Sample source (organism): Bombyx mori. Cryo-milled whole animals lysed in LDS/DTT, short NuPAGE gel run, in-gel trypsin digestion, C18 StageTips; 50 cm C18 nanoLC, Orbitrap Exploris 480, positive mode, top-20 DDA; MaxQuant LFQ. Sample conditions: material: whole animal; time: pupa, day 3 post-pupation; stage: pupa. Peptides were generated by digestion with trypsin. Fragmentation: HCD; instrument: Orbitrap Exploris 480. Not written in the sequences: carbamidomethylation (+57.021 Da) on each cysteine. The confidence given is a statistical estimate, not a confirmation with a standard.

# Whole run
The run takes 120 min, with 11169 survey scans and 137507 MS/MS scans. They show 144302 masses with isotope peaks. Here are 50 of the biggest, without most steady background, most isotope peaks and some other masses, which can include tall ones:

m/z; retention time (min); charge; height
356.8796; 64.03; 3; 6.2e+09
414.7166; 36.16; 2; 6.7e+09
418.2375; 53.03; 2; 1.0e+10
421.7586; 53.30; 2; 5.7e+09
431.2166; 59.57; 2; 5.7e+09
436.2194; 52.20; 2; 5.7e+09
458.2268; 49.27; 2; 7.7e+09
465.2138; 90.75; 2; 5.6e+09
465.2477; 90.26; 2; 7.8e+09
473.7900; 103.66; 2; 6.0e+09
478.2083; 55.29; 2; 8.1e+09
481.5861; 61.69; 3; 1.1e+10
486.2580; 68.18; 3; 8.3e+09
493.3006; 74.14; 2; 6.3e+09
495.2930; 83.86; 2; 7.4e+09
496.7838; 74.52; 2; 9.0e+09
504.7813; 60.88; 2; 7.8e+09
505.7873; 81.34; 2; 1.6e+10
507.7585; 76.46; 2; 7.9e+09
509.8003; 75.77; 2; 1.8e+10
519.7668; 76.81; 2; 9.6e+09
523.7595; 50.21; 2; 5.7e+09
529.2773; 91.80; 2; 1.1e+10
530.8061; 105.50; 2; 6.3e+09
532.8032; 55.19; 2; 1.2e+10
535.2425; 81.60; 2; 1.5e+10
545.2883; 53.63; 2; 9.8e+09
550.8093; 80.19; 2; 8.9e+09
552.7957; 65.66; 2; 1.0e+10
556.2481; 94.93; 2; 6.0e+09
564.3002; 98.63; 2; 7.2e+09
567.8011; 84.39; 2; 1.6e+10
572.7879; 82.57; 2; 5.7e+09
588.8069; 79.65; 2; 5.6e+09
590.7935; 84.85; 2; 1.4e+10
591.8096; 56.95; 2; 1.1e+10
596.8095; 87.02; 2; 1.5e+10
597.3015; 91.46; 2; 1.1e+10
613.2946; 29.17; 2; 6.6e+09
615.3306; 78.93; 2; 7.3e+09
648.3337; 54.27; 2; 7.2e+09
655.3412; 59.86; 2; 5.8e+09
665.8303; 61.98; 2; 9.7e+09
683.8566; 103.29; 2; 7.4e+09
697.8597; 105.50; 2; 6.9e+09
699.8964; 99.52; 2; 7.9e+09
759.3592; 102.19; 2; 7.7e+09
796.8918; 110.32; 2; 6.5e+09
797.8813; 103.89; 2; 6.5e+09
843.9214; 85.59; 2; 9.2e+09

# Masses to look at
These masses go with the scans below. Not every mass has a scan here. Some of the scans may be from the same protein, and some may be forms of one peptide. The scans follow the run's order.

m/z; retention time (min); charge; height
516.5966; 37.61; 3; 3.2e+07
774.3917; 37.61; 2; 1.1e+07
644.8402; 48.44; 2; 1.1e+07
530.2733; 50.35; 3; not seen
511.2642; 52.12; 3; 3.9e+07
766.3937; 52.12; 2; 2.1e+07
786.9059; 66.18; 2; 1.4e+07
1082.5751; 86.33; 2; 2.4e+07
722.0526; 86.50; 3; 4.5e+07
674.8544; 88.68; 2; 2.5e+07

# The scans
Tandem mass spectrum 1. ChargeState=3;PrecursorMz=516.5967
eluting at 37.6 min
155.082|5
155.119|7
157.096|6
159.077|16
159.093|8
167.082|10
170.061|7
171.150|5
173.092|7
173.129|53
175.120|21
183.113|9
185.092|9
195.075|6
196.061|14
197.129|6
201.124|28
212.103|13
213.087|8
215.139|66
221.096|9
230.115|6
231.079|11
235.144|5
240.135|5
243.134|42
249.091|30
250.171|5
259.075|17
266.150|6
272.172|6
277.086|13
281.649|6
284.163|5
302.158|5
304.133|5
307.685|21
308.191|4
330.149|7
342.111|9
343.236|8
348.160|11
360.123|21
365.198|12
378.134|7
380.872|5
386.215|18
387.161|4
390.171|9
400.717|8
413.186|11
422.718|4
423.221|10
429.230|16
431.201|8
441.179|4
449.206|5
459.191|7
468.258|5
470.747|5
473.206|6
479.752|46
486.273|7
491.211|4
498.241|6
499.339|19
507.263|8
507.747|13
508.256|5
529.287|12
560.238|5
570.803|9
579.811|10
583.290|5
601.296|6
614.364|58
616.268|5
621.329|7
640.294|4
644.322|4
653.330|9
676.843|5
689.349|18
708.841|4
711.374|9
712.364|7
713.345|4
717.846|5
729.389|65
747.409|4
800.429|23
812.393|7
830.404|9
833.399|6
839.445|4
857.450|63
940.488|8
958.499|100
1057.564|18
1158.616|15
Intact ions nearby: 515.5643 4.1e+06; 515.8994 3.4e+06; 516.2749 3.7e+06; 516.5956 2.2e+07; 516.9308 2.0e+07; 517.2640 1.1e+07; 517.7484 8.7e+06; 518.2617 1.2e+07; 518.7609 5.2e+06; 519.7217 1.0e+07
Shortlist:
1. IEM[Oxidation]TVTGAN[Deamidated]DRPVK (confidence 99%)
Annotated peaks: 343.236 (y3) | 499.339 (y4) | 250.171 (y4++) | 614.364 (y5) | 307.685 (y5++) | 729.389 (y6) | 365.198 (y6++) | 800.429 (y7) | 400.717 (y7++) | 857.450 (y8) | 429.230 (y8++) | 958.499 (y9) | 479.752 (y9++) | 1057.564 (y10) | 529.287 (y10++) | 1158.616 (y11) | 579.811 (y11++) | 653.330 (y12++) | 717.846 (y13++) | 243.134 (b2) | 390.171 (b3) | 711.374 (y6-H2O) | 712.364 (y6-NH3) | 839.445 (y8-H2O) | 940.488 (y9-H2O) | 470.747 (y9-H2O++) | 570.803 (y11-H2O++) | 621.329 (y12-CH4SO++) | 644.322 (y12-H2O++) | 708.841 (y13-H2O++) | 473.206 (b4-H2O) | 215.139 (a2) | 159.077 (TG internal) | 173.129 (TV-CO internal) | 183.113 (TV-H2O internal) | 197.129 (PV internal) | 201.124 (TV internal) | 212.103 (TGA-H2O internal) | 221.096 (M[Oxidation]T-CO internal) | 230.115 (TGA internal) | 231.079 (M[Oxidation]T-H2O internal) | 249.091 (M[Oxidation]T internal) | 259.075 (EM[Oxidation]-H2O internal) | 277.086 (EM[Oxidation] internal) | 330.149 (M[Oxidation]TV-H2O internal) | 348.160 (M[Oxidation]TV internal) | 360.123 (EM[Oxidation]T-H2O internal) | 378.134 (EM[Oxidation]T internal) | 387.161 (N[Deamidated]DR internal) | 449.206 (M[Oxidation]TVT internal) | 468.258 (DRPV internal)

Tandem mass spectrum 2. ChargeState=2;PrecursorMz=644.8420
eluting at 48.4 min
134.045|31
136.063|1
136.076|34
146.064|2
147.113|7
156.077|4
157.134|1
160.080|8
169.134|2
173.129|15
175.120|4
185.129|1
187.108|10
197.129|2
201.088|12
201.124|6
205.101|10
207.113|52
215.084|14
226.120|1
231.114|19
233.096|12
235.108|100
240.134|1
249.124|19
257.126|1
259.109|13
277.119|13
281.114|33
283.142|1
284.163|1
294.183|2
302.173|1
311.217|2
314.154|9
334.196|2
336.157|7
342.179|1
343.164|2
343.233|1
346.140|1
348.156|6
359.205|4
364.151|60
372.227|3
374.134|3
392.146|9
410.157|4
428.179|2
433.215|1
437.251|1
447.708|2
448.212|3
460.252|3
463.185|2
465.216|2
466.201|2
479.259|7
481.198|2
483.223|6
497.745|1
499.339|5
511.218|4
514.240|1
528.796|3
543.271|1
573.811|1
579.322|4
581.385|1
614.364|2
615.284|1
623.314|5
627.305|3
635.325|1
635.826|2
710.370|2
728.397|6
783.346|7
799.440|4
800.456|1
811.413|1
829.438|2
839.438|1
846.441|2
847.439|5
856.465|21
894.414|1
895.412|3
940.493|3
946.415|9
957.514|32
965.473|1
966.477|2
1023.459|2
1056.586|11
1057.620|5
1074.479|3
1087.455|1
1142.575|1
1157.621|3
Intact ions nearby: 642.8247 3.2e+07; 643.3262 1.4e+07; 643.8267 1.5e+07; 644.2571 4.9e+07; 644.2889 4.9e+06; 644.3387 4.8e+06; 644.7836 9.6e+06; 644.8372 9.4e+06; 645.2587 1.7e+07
Compared with scan 1, this peptide measures about 259.10 Da lighter. Recurring here: that scan's y3, y4 and y5.
Shortlist:
1. MTVTGANDRPVK (confidence 99%)
Annotated peaks: 147.113 (y1) | 343.233 (y3) | 499.339 (y4) | 614.364 (y5) | 728.397 (y6) | 799.440 (y7) | 856.465 (y8) | 957.514 (y9) | 479.259 (y9++) | 1056.586 (y10) | 528.796 (y10++) | 1157.621 (y11) | 579.322 (y11++) | 233.096 (b2) | 433.215 (b4) | 1142.575 (b11) | 839.438 (y8-NH3) | 940.493 (y9-NH3) | 215.084 (b2-H2O) | 314.154 (b3-H2O) | 465.216 (b9-NH3++) | 205.101 (a2) | 635.826 (precursor-H2O++) | 284.163 (TVT-H2O internal) | 302.173 (TVT internal)

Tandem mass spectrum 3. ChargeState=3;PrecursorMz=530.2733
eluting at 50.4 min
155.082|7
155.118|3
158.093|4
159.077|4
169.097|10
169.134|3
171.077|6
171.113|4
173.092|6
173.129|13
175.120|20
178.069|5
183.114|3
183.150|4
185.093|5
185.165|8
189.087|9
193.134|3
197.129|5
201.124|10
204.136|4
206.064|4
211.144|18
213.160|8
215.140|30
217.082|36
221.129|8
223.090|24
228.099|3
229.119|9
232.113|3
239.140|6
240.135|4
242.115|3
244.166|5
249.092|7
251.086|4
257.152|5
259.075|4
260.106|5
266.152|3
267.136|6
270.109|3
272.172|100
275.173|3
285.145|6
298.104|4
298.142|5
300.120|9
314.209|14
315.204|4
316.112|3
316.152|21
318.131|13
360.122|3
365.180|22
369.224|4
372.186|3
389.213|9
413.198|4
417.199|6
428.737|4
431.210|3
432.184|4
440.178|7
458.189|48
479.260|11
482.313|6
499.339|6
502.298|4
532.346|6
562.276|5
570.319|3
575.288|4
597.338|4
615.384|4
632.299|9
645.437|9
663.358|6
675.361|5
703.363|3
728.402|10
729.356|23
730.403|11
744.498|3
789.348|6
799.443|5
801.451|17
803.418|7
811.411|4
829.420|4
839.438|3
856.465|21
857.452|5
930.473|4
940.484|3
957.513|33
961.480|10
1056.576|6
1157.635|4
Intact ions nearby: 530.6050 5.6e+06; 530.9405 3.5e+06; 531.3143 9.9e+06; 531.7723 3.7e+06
Against scan 2, this peptide measures about 300.13 Da heavier. Recurring here: scan 2's y4, y6, y7, y8, y9, y9++, y10 and y11.
Shortlist:
1. [Acetyl]-IEM[Oxidation]TVTGANDRPVK (confidence 80%)
2. another sequence or form (confidence 20%)
Annotated peaks: 499.339 (y4) | 728.402 (y6) | 799.443 (y7) | 856.465 (y8) | 428.737 (y8++) | 957.513 (y9) | 479.260 (y9++) | 1056.576 (y10) | 1157.635 (y11) | 285.145 (b2) | 432.184 (b3) | 632.299 (b5) | 482.313 (y4-NH3) | 597.338 (y5-NH3) | 839.438 (y8-NH3) | 940.484 (y9-NH3) | 570.319 (y11-H2O++) | 267.136 (b2-H2O) | 257.152 (a2)

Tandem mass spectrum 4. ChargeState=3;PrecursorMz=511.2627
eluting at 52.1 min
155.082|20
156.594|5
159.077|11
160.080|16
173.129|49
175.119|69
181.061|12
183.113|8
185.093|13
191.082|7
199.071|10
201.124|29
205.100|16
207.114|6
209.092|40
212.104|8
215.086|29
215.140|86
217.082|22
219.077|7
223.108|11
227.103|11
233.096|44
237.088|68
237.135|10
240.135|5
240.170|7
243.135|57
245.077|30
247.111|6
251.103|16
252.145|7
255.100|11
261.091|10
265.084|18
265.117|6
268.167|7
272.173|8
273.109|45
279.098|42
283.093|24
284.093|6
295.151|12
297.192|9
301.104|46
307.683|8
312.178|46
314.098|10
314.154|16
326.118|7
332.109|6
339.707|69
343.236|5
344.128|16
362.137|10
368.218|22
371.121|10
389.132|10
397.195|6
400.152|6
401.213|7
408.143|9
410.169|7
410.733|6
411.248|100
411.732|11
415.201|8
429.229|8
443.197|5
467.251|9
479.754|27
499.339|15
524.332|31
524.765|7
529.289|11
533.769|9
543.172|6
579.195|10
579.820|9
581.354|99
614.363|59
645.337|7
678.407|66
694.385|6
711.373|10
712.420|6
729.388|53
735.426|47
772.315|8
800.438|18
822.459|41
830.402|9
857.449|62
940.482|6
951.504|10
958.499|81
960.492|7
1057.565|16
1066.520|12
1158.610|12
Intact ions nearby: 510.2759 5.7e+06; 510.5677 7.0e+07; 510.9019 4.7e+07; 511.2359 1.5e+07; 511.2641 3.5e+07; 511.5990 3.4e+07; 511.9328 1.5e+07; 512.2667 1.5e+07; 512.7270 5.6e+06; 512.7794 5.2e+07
Relative to scan 1, the neutral mass is about 16.00 Da lighter. Recurring here: scan 1's y8, y8++, y9, y9++, y10, y10++, y11 and y11++. Moved by the same mass, divided by the ion's charge: that scan's y12++ to 645.337.
Shortlist:
1. IEMTVTGAN[Deamidated]DRPVK (confidence 99%)
Annotated peaks: 343.236 (y3) | 499.339 (y4) | 614.363 (y5) | 307.683 (y5++) | 729.388 (y6) | 800.438 (y7) | 857.449 (y8) | 429.229 (y8++) | 958.499 (y9) | 479.754 (y9++) | 1057.565 (y10) | 529.289 (y10++) | 1158.610 (y11) | 579.820 (y11++) | 645.337 (y12++) | 243.135 (b2) | 711.373 (y6-H2O) | 940.482 (y9-H2O) | 215.140 (a2) | 344.128 (EMT-H2O internal) | 362.137 (EMT internal)

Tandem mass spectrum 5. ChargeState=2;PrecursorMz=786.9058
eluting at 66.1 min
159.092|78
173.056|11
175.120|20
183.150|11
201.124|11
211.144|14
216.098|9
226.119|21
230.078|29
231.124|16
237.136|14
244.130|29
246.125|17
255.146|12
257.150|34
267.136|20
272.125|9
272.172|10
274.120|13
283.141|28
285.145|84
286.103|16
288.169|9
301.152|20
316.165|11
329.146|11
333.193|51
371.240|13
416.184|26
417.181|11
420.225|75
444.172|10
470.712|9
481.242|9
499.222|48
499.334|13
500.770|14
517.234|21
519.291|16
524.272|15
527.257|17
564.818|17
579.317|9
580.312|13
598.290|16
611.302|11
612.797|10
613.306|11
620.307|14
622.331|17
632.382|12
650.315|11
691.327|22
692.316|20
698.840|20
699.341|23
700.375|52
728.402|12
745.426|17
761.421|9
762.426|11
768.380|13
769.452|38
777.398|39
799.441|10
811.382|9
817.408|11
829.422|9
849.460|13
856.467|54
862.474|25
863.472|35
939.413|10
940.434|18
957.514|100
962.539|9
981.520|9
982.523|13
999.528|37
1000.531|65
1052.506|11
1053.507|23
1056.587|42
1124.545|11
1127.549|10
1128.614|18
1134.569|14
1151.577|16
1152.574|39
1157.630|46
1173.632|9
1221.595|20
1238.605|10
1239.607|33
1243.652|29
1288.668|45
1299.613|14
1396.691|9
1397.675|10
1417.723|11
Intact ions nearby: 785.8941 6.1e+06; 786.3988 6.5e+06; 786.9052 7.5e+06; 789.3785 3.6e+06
Relative to scan 2, the neutral mass is about 284.13 Da heavier. The peaks in common include scan 2's y4, y6, y7, y8, y9, y10, y11 and y11++. Moved by the same mass: scan 2's b2 to 517.234 (b4 here).
Shortlist:
1. [Acetyl]-IEMTVTGANDRPVK (confidence 80%)
2. another sequence or form (confidence 20%)
Annotated peaks: 499.334 (y4) | 728.402 (y6) | 799.441 (y7) | 856.467 (y8) | 957.514 (y9) | 1056.587 (y10) | 1157.630 (y11) | 579.317 (y11++) | 1288.668 (y12) | 1417.723 (y13) | 285.145 (b2) | 416.184 (b3) | 517.234 (b4) | 420.225 (y8-NH3++) | 267.136 (b2-H2O) | 499.222 (b4-H2O) | 598.290 (b5-H2O) | 699.341 (b6-H2O) | 257.150 (a2)

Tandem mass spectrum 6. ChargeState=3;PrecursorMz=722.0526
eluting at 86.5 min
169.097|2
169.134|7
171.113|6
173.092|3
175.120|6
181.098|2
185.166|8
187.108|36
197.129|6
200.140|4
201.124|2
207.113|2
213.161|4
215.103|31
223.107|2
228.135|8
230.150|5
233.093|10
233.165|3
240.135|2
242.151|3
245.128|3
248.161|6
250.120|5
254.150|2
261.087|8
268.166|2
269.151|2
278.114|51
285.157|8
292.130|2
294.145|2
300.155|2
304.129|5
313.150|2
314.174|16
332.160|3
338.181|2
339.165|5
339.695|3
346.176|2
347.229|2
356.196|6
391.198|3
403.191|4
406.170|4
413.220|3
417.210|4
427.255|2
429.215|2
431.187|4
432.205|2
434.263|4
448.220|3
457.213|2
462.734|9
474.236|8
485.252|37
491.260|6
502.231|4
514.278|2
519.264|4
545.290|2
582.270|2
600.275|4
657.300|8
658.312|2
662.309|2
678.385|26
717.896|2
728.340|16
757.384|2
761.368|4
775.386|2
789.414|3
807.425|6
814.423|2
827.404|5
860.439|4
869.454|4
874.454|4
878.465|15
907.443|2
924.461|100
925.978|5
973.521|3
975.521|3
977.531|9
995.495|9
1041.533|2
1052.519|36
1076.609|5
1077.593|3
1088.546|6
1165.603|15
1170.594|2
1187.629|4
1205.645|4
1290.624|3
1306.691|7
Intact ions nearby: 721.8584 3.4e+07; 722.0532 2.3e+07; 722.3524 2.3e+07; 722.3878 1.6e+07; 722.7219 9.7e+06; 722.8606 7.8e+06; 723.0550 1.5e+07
Shortlist:
1. DVVISDTKTEVVAEPFSVTK (confidence 99%)
Annotated peaks: 248.161 (y2) | 347.229 (y3) | 434.263 (y4) | 678.385 (y6) | 339.695 (y6++) | 807.425 (y7) | 878.465 (y8) | 977.531 (y9) | 1076.609 (y10) | 1205.645 (y11) | 1306.691 (y12) | 717.896 (y13++) | 869.454 (y16++) | 925.978 (y17++) | 975.521 (y18++) | 215.103 (b2) | 314.174 (b3) | 427.255 (b4) | 1088.546 (b10) | 1187.629 (b11) | 230.150 (y2-H2O) | 789.414 (y7-H2O) | 860.439 (y8-H2O) | 1170.594 (b11-NH3) | 187.108 (a2) | 300.155 (VAE internal) | 332.160 (PFS internal)

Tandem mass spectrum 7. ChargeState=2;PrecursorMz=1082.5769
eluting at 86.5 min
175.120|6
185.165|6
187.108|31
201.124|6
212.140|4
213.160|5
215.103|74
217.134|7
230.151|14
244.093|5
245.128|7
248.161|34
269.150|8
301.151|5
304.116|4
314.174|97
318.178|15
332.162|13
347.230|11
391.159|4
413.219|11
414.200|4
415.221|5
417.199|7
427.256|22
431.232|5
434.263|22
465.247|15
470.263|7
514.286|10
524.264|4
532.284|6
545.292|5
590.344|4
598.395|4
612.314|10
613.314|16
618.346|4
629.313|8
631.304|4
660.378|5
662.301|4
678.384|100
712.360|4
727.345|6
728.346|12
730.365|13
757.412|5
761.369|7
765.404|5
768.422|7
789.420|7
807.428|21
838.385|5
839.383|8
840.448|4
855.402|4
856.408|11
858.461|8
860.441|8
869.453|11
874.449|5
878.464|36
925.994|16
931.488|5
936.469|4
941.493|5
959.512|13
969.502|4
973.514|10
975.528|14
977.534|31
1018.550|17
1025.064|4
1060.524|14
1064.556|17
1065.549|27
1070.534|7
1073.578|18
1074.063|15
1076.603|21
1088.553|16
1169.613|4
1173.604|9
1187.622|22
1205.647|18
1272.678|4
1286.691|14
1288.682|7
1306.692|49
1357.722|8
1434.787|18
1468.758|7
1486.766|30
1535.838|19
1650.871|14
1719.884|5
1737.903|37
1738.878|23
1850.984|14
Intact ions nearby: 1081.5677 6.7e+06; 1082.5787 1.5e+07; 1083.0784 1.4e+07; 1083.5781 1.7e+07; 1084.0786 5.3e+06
The same neutral mass as scan 6, in a different charge state and at about the same time. Recurring here: scan 6's y8, y9, y10, y11, y12, y16++, y17++ and y18++.
Shortlist:
1. DVVISDTKTEVVAEPFSVTK (confidence 99%)
Annotated peaks: 248.161 (y2) | 347.230 (y3) | 434.263 (y4) | 678.384 (y6) | 807.428 (y7) | 878.464 (y8) | 977.534 (y9) | 1076.603 (y10) | 1205.647 (y11) | 1306.692 (y12) | 1434.787 (y13) | 1535.838 (y14) | 768.422 (y14++) | 1650.871 (y15) | 1737.903 (y16) | 869.453 (y16++) | 1850.984 (y17) | 925.994 (y17++) | 975.528 (y18++) | 1025.064 (y19++) | 215.103 (b2) | 314.174 (b3) | 427.256 (b4) | 514.286 (b5) | 629.313 (b6) | 730.365 (b7) | 858.461 (b8) | 959.512 (b9) | 1088.553 (b10) | 1187.622 (b11) | 1286.691 (b12) | 1357.722 (b13) | 1486.766 (b14) | 230.151 (y2-H2O) | 660.378 (y6-H2O) | 789.420 (y7-H2O) | 1288.682 (y12-H2O) | 1719.884 (y16-H2O) | 712.360 (b7-H2O) | 840.448 (b8-H2O) | 941.493 (b9-H2O) | 1070.534 (b10-H2O) | 1169.613 (b11-H2O) | 1468.758 (b14-H2O) | 187.108 (a2) | 1073.578 (precursor-H2O++) | 1074.063 (precursor-NH3++) | 185.165 (VI-CO internal) | 201.124 (IS internal) | 213.160 (VI internal) | 217.134 (PF-CO internal) | 245.128 (PF internal) | 304.116 (SDT internal) | 332.162 (PFS internal) | 415.221 (VISD internal) | 417.199 (ISDT internal) | 431.232 (PFSV internal)

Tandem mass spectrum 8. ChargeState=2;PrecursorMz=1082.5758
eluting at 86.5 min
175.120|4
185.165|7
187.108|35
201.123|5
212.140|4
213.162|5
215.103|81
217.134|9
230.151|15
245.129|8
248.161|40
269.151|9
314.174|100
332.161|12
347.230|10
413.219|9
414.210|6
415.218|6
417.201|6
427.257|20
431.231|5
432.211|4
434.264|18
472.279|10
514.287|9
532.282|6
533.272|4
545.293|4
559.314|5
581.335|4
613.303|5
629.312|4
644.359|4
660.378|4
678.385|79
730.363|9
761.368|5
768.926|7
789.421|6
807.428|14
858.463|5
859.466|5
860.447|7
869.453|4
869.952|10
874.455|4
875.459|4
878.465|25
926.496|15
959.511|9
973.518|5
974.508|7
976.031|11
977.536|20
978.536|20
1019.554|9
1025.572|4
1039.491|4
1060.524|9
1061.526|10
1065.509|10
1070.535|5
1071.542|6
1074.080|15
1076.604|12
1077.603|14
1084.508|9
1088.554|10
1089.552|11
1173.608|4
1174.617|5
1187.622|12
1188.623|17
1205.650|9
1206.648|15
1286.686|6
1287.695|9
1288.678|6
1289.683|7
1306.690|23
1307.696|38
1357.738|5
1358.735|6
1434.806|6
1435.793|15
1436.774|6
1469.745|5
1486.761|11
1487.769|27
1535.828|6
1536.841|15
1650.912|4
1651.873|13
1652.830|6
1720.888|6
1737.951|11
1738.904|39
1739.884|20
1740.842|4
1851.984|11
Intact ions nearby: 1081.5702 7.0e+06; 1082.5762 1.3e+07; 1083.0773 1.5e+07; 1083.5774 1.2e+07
The same neutral mass as scan 6, in a different charge state and at about the same time. Shared peaks include scan 6's y6, y7, y8, y9, y10, y11, y12 and y16++.
Shortlist:
1. DVVISDTKTEVVAEPFSVTK (confidence 99%)
Annotated peaks: 248.161 (y2) | 347.230 (y3) | 434.264 (y4) | 581.335 (y5) | 678.385 (y6) | 807.428 (y7) | 878.465 (y8) | 977.536 (y9) | 1076.604 (y10) | 1205.650 (y11) | 1306.690 (y12) | 1434.806 (y13) | 1535.828 (y14) | 869.453 (y16++) | 215.103 (b2) | 314.174 (b3) | 427.257 (b4) | 514.287 (b5) | 629.312 (b6) | 730.363 (b7) | 858.463 (b8) | 959.511 (b9) | 1088.554 (b10) | 1187.622 (b11) | 1286.686 (b12) | 1357.738 (b13) | 1486.761 (b14) | 230.151 (y2-H2O) | 660.378 (y6-H2O) | 789.421 (y7-H2O) | 860.447 (y8-H2O) | 1188.623 (y11-NH3) | 1288.678 (y12-H2O) | 1289.683 (y12-NH3) | 1720.888 (y16-NH3) | 1070.535 (b10-H2O) | 1469.745 (b14-NH3) | 187.108 (a2) | 1074.080 (precursor-NH3++) | 185.165 (VI-CO internal) | 201.123 (IS internal) | 213.162 (VI internal) | 217.134 (PF-CO internal) | 245.129 (PF internal) | 332.161 (PFS internal) | 415.218 (VISD internal) | 417.201 (ISDT internal) | 431.231 (PFSV internal) | 432.211 (SDTK internal) | 532.282 (PFSVT internal) | 859.466 (b8 isotope) | 978.536 (y9 isotope) | 1071.542 (b10-H2O isotope) | 1077.603 (y10 isotope) | 1089.552 (b10 isotope) | 1287.695 (b12 isotope) | 1358.735 (b13 isotope)

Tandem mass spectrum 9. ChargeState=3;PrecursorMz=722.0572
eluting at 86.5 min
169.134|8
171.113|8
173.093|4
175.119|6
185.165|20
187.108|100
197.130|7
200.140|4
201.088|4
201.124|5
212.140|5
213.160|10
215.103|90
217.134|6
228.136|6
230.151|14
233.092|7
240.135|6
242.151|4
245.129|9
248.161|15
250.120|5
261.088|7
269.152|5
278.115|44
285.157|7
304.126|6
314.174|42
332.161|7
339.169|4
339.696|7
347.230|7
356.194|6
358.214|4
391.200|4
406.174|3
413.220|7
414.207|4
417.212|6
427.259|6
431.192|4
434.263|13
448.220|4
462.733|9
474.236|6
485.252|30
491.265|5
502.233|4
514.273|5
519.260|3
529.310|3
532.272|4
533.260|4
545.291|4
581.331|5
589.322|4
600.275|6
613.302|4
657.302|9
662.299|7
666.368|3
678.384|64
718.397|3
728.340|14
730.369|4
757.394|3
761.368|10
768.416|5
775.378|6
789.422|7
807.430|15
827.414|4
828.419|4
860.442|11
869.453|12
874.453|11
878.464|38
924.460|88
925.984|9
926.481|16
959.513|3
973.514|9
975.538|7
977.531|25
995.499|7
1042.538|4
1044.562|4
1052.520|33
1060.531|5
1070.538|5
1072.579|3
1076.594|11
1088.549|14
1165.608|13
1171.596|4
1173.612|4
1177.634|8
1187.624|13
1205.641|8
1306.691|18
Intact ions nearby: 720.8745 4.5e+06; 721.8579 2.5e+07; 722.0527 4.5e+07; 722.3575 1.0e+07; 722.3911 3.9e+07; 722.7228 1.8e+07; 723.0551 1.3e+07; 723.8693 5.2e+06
The same neutral mass as scan 7, in a different charge state and at about the same time. Recurring here: scan 7's y9, y10, y11, y12, y14++, y16++, y17++ and y18++.
Shortlist:
1. DVVISDTKTEVVAEPFSVTK (confidence 90%)
Annotated peaks: 248.161 (y2) | 347.230 (y3) | 434.263 (y4) | 581.331 (y5) | 678.384 (y6) | 339.696 (y6++) | 807.430 (y7) | 878.464 (y8) | 977.531 (y9) | 1076.594 (y10) | 1205.641 (y11) | 1306.691 (y12) | 768.416 (y14++) | 869.453 (y16++) | 925.984 (y17++) | 975.538 (y18++) | 215.103 (b2) | 314.174 (b3) | 427.259 (b4) | 730.369 (b7) | 959.513 (b9) | 1088.549 (b10) | 1187.624 (b11) | 230.151 (y2-H2O) | 789.422 (y7-H2O) | 860.442 (y8-H2O) | 1070.538 (b10-H2O) | 187.108 (a2) | 171.113 (VA internal) | 173.093 (AE-CO internal) | 185.165 (VI-CO internal) | 201.088 (AE internal) | 201.124 (IS internal) | 213.160 (VI internal) | 217.134 (PF-CO internal) | 245.129 (PF internal) | 332.161 (PFS internal) | 926.481 (y17++ isotope)

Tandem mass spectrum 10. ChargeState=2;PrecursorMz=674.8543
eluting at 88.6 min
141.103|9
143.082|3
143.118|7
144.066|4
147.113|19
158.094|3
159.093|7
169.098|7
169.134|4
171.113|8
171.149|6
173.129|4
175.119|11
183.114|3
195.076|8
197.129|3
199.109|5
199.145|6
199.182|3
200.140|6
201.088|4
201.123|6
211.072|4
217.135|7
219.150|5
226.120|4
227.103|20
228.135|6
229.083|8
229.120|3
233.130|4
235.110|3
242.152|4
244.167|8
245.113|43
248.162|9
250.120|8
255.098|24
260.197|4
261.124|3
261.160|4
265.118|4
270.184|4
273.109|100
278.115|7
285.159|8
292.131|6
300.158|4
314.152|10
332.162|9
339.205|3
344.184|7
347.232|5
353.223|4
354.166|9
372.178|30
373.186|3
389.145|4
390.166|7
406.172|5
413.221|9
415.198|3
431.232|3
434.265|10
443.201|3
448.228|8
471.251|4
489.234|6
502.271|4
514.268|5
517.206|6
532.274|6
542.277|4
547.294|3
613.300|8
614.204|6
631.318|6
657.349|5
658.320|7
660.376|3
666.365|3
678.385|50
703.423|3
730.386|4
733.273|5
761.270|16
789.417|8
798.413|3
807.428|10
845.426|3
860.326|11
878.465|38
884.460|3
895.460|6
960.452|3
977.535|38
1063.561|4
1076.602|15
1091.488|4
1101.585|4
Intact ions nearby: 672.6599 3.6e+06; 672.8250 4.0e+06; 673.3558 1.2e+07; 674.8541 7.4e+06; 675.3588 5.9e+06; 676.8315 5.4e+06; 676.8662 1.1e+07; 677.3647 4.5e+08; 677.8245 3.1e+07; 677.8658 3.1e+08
Relative to scan 6, the neutral mass is about 815.44 Da lighter. The peaks in common include that scan's y2, y3, y4, y6, y7, y8, y9 and y10. Moved by the same mass: scan 6's b10 to 273.109 (b2 here), b11 to 372.178 (b3 here).
Shortlist:
1. [Acetyl]-TEVVAEPFSVTK (confidence 85%)
2. another sequence or form (confidence 15%)
Annotated peaks: 147.113 (y1) | 248.162 (y2) | 347.232 (y3) | 434.265 (y4) | 678.385 (y6) | 807.428 (y7) | 878.465 (y8) | 977.535 (y9) | 1076.602 (y10) | 144.066 (b1) | 273.109 (b2) | 372.178 (b3) | 471.251 (b4) | 660.376 (y6-H2O) | 789.417 (y7-H2O) | 255.098 (b2-H2O) | 354.166 (b3-H2O) | 245.113 (a2) | 344.184 (a3) | 143.118 (VA-CO internal) | 171.113 (VA internal) | 171.149 (VV-CO internal) | 173.129 (VT-CO internal) | 183.114 (VT-H2O internal) | 199.109 (EP-CO internal) | 199.145 (VV internal) | 201.088 (AE internal) | 201.123 (VT internal) | 227.103 (EP internal) | 229.120 (EV internal) | 235.110 (FS internal) | 270.184 (VVA internal) | 300.158 (VAE internal) | 314.152 (PFS-H2O internal) | 332.162 (PFS internal) | 431.232 (PFSV internal)

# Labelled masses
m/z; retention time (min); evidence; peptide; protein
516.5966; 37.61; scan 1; IEM[Oxidation]TVTGAN[Deamidated]DRPVK; Peptidyl-prolyl cis-trans isomerase (Q1HPL6)
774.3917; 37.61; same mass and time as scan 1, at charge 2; IEM[Oxidation]TVTGAN[Deamidated]DRPVK; Peptidyl-prolyl cis-trans isomerase (Q1HPL6)
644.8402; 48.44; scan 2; MTVTGANDRPVK; Peptidyl-prolyl cis-trans isomerase (Q1HPL6)
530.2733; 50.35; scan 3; [Acetyl]-IEM[Oxidation]TVTGANDRPVK (uncertain); Peptidyl-prolyl cis-trans isomerase (Q1HPL6), if the peptide is right
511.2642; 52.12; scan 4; IEMTVTGAN[Deamidated]DRPVK; Peptidyl-prolyl cis-trans isomerase (Q1HPL6)
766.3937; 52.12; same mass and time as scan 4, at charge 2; IEMTVTGAN[Deamidated]DRPVK; Peptidyl-prolyl cis-trans isomerase (Q1HPL6)
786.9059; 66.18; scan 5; [Acetyl]-IEMTVTGANDRPVK (uncertain); Peptidyl-prolyl cis-trans isomerase (Q1HPL6), if the peptide is right
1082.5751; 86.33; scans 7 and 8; DVVISDTKTEVVAEPFSVTK; Peptidyl-prolyl cis-trans isomerase (Q1HPL6)
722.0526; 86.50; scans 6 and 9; DVVISDTKTEVVAEPFSVTK; Peptidyl-prolyl cis-trans isomerase (Q1HPL6)
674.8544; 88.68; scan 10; [Acetyl]-TEVVAEPFSVTK; Peptidyl-prolyl cis-trans isomerase (Q1HPL6)

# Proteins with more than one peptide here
- Scans 1, 2, 4, 6, 7, 8, 9 and 10: 4 peptides of Peptidyl-prolyl cis-trans isomerase (733019, Q1HPL6). These scans cover residues 168-201 of its 205 residues. Scans 3 and 5 may belong here too.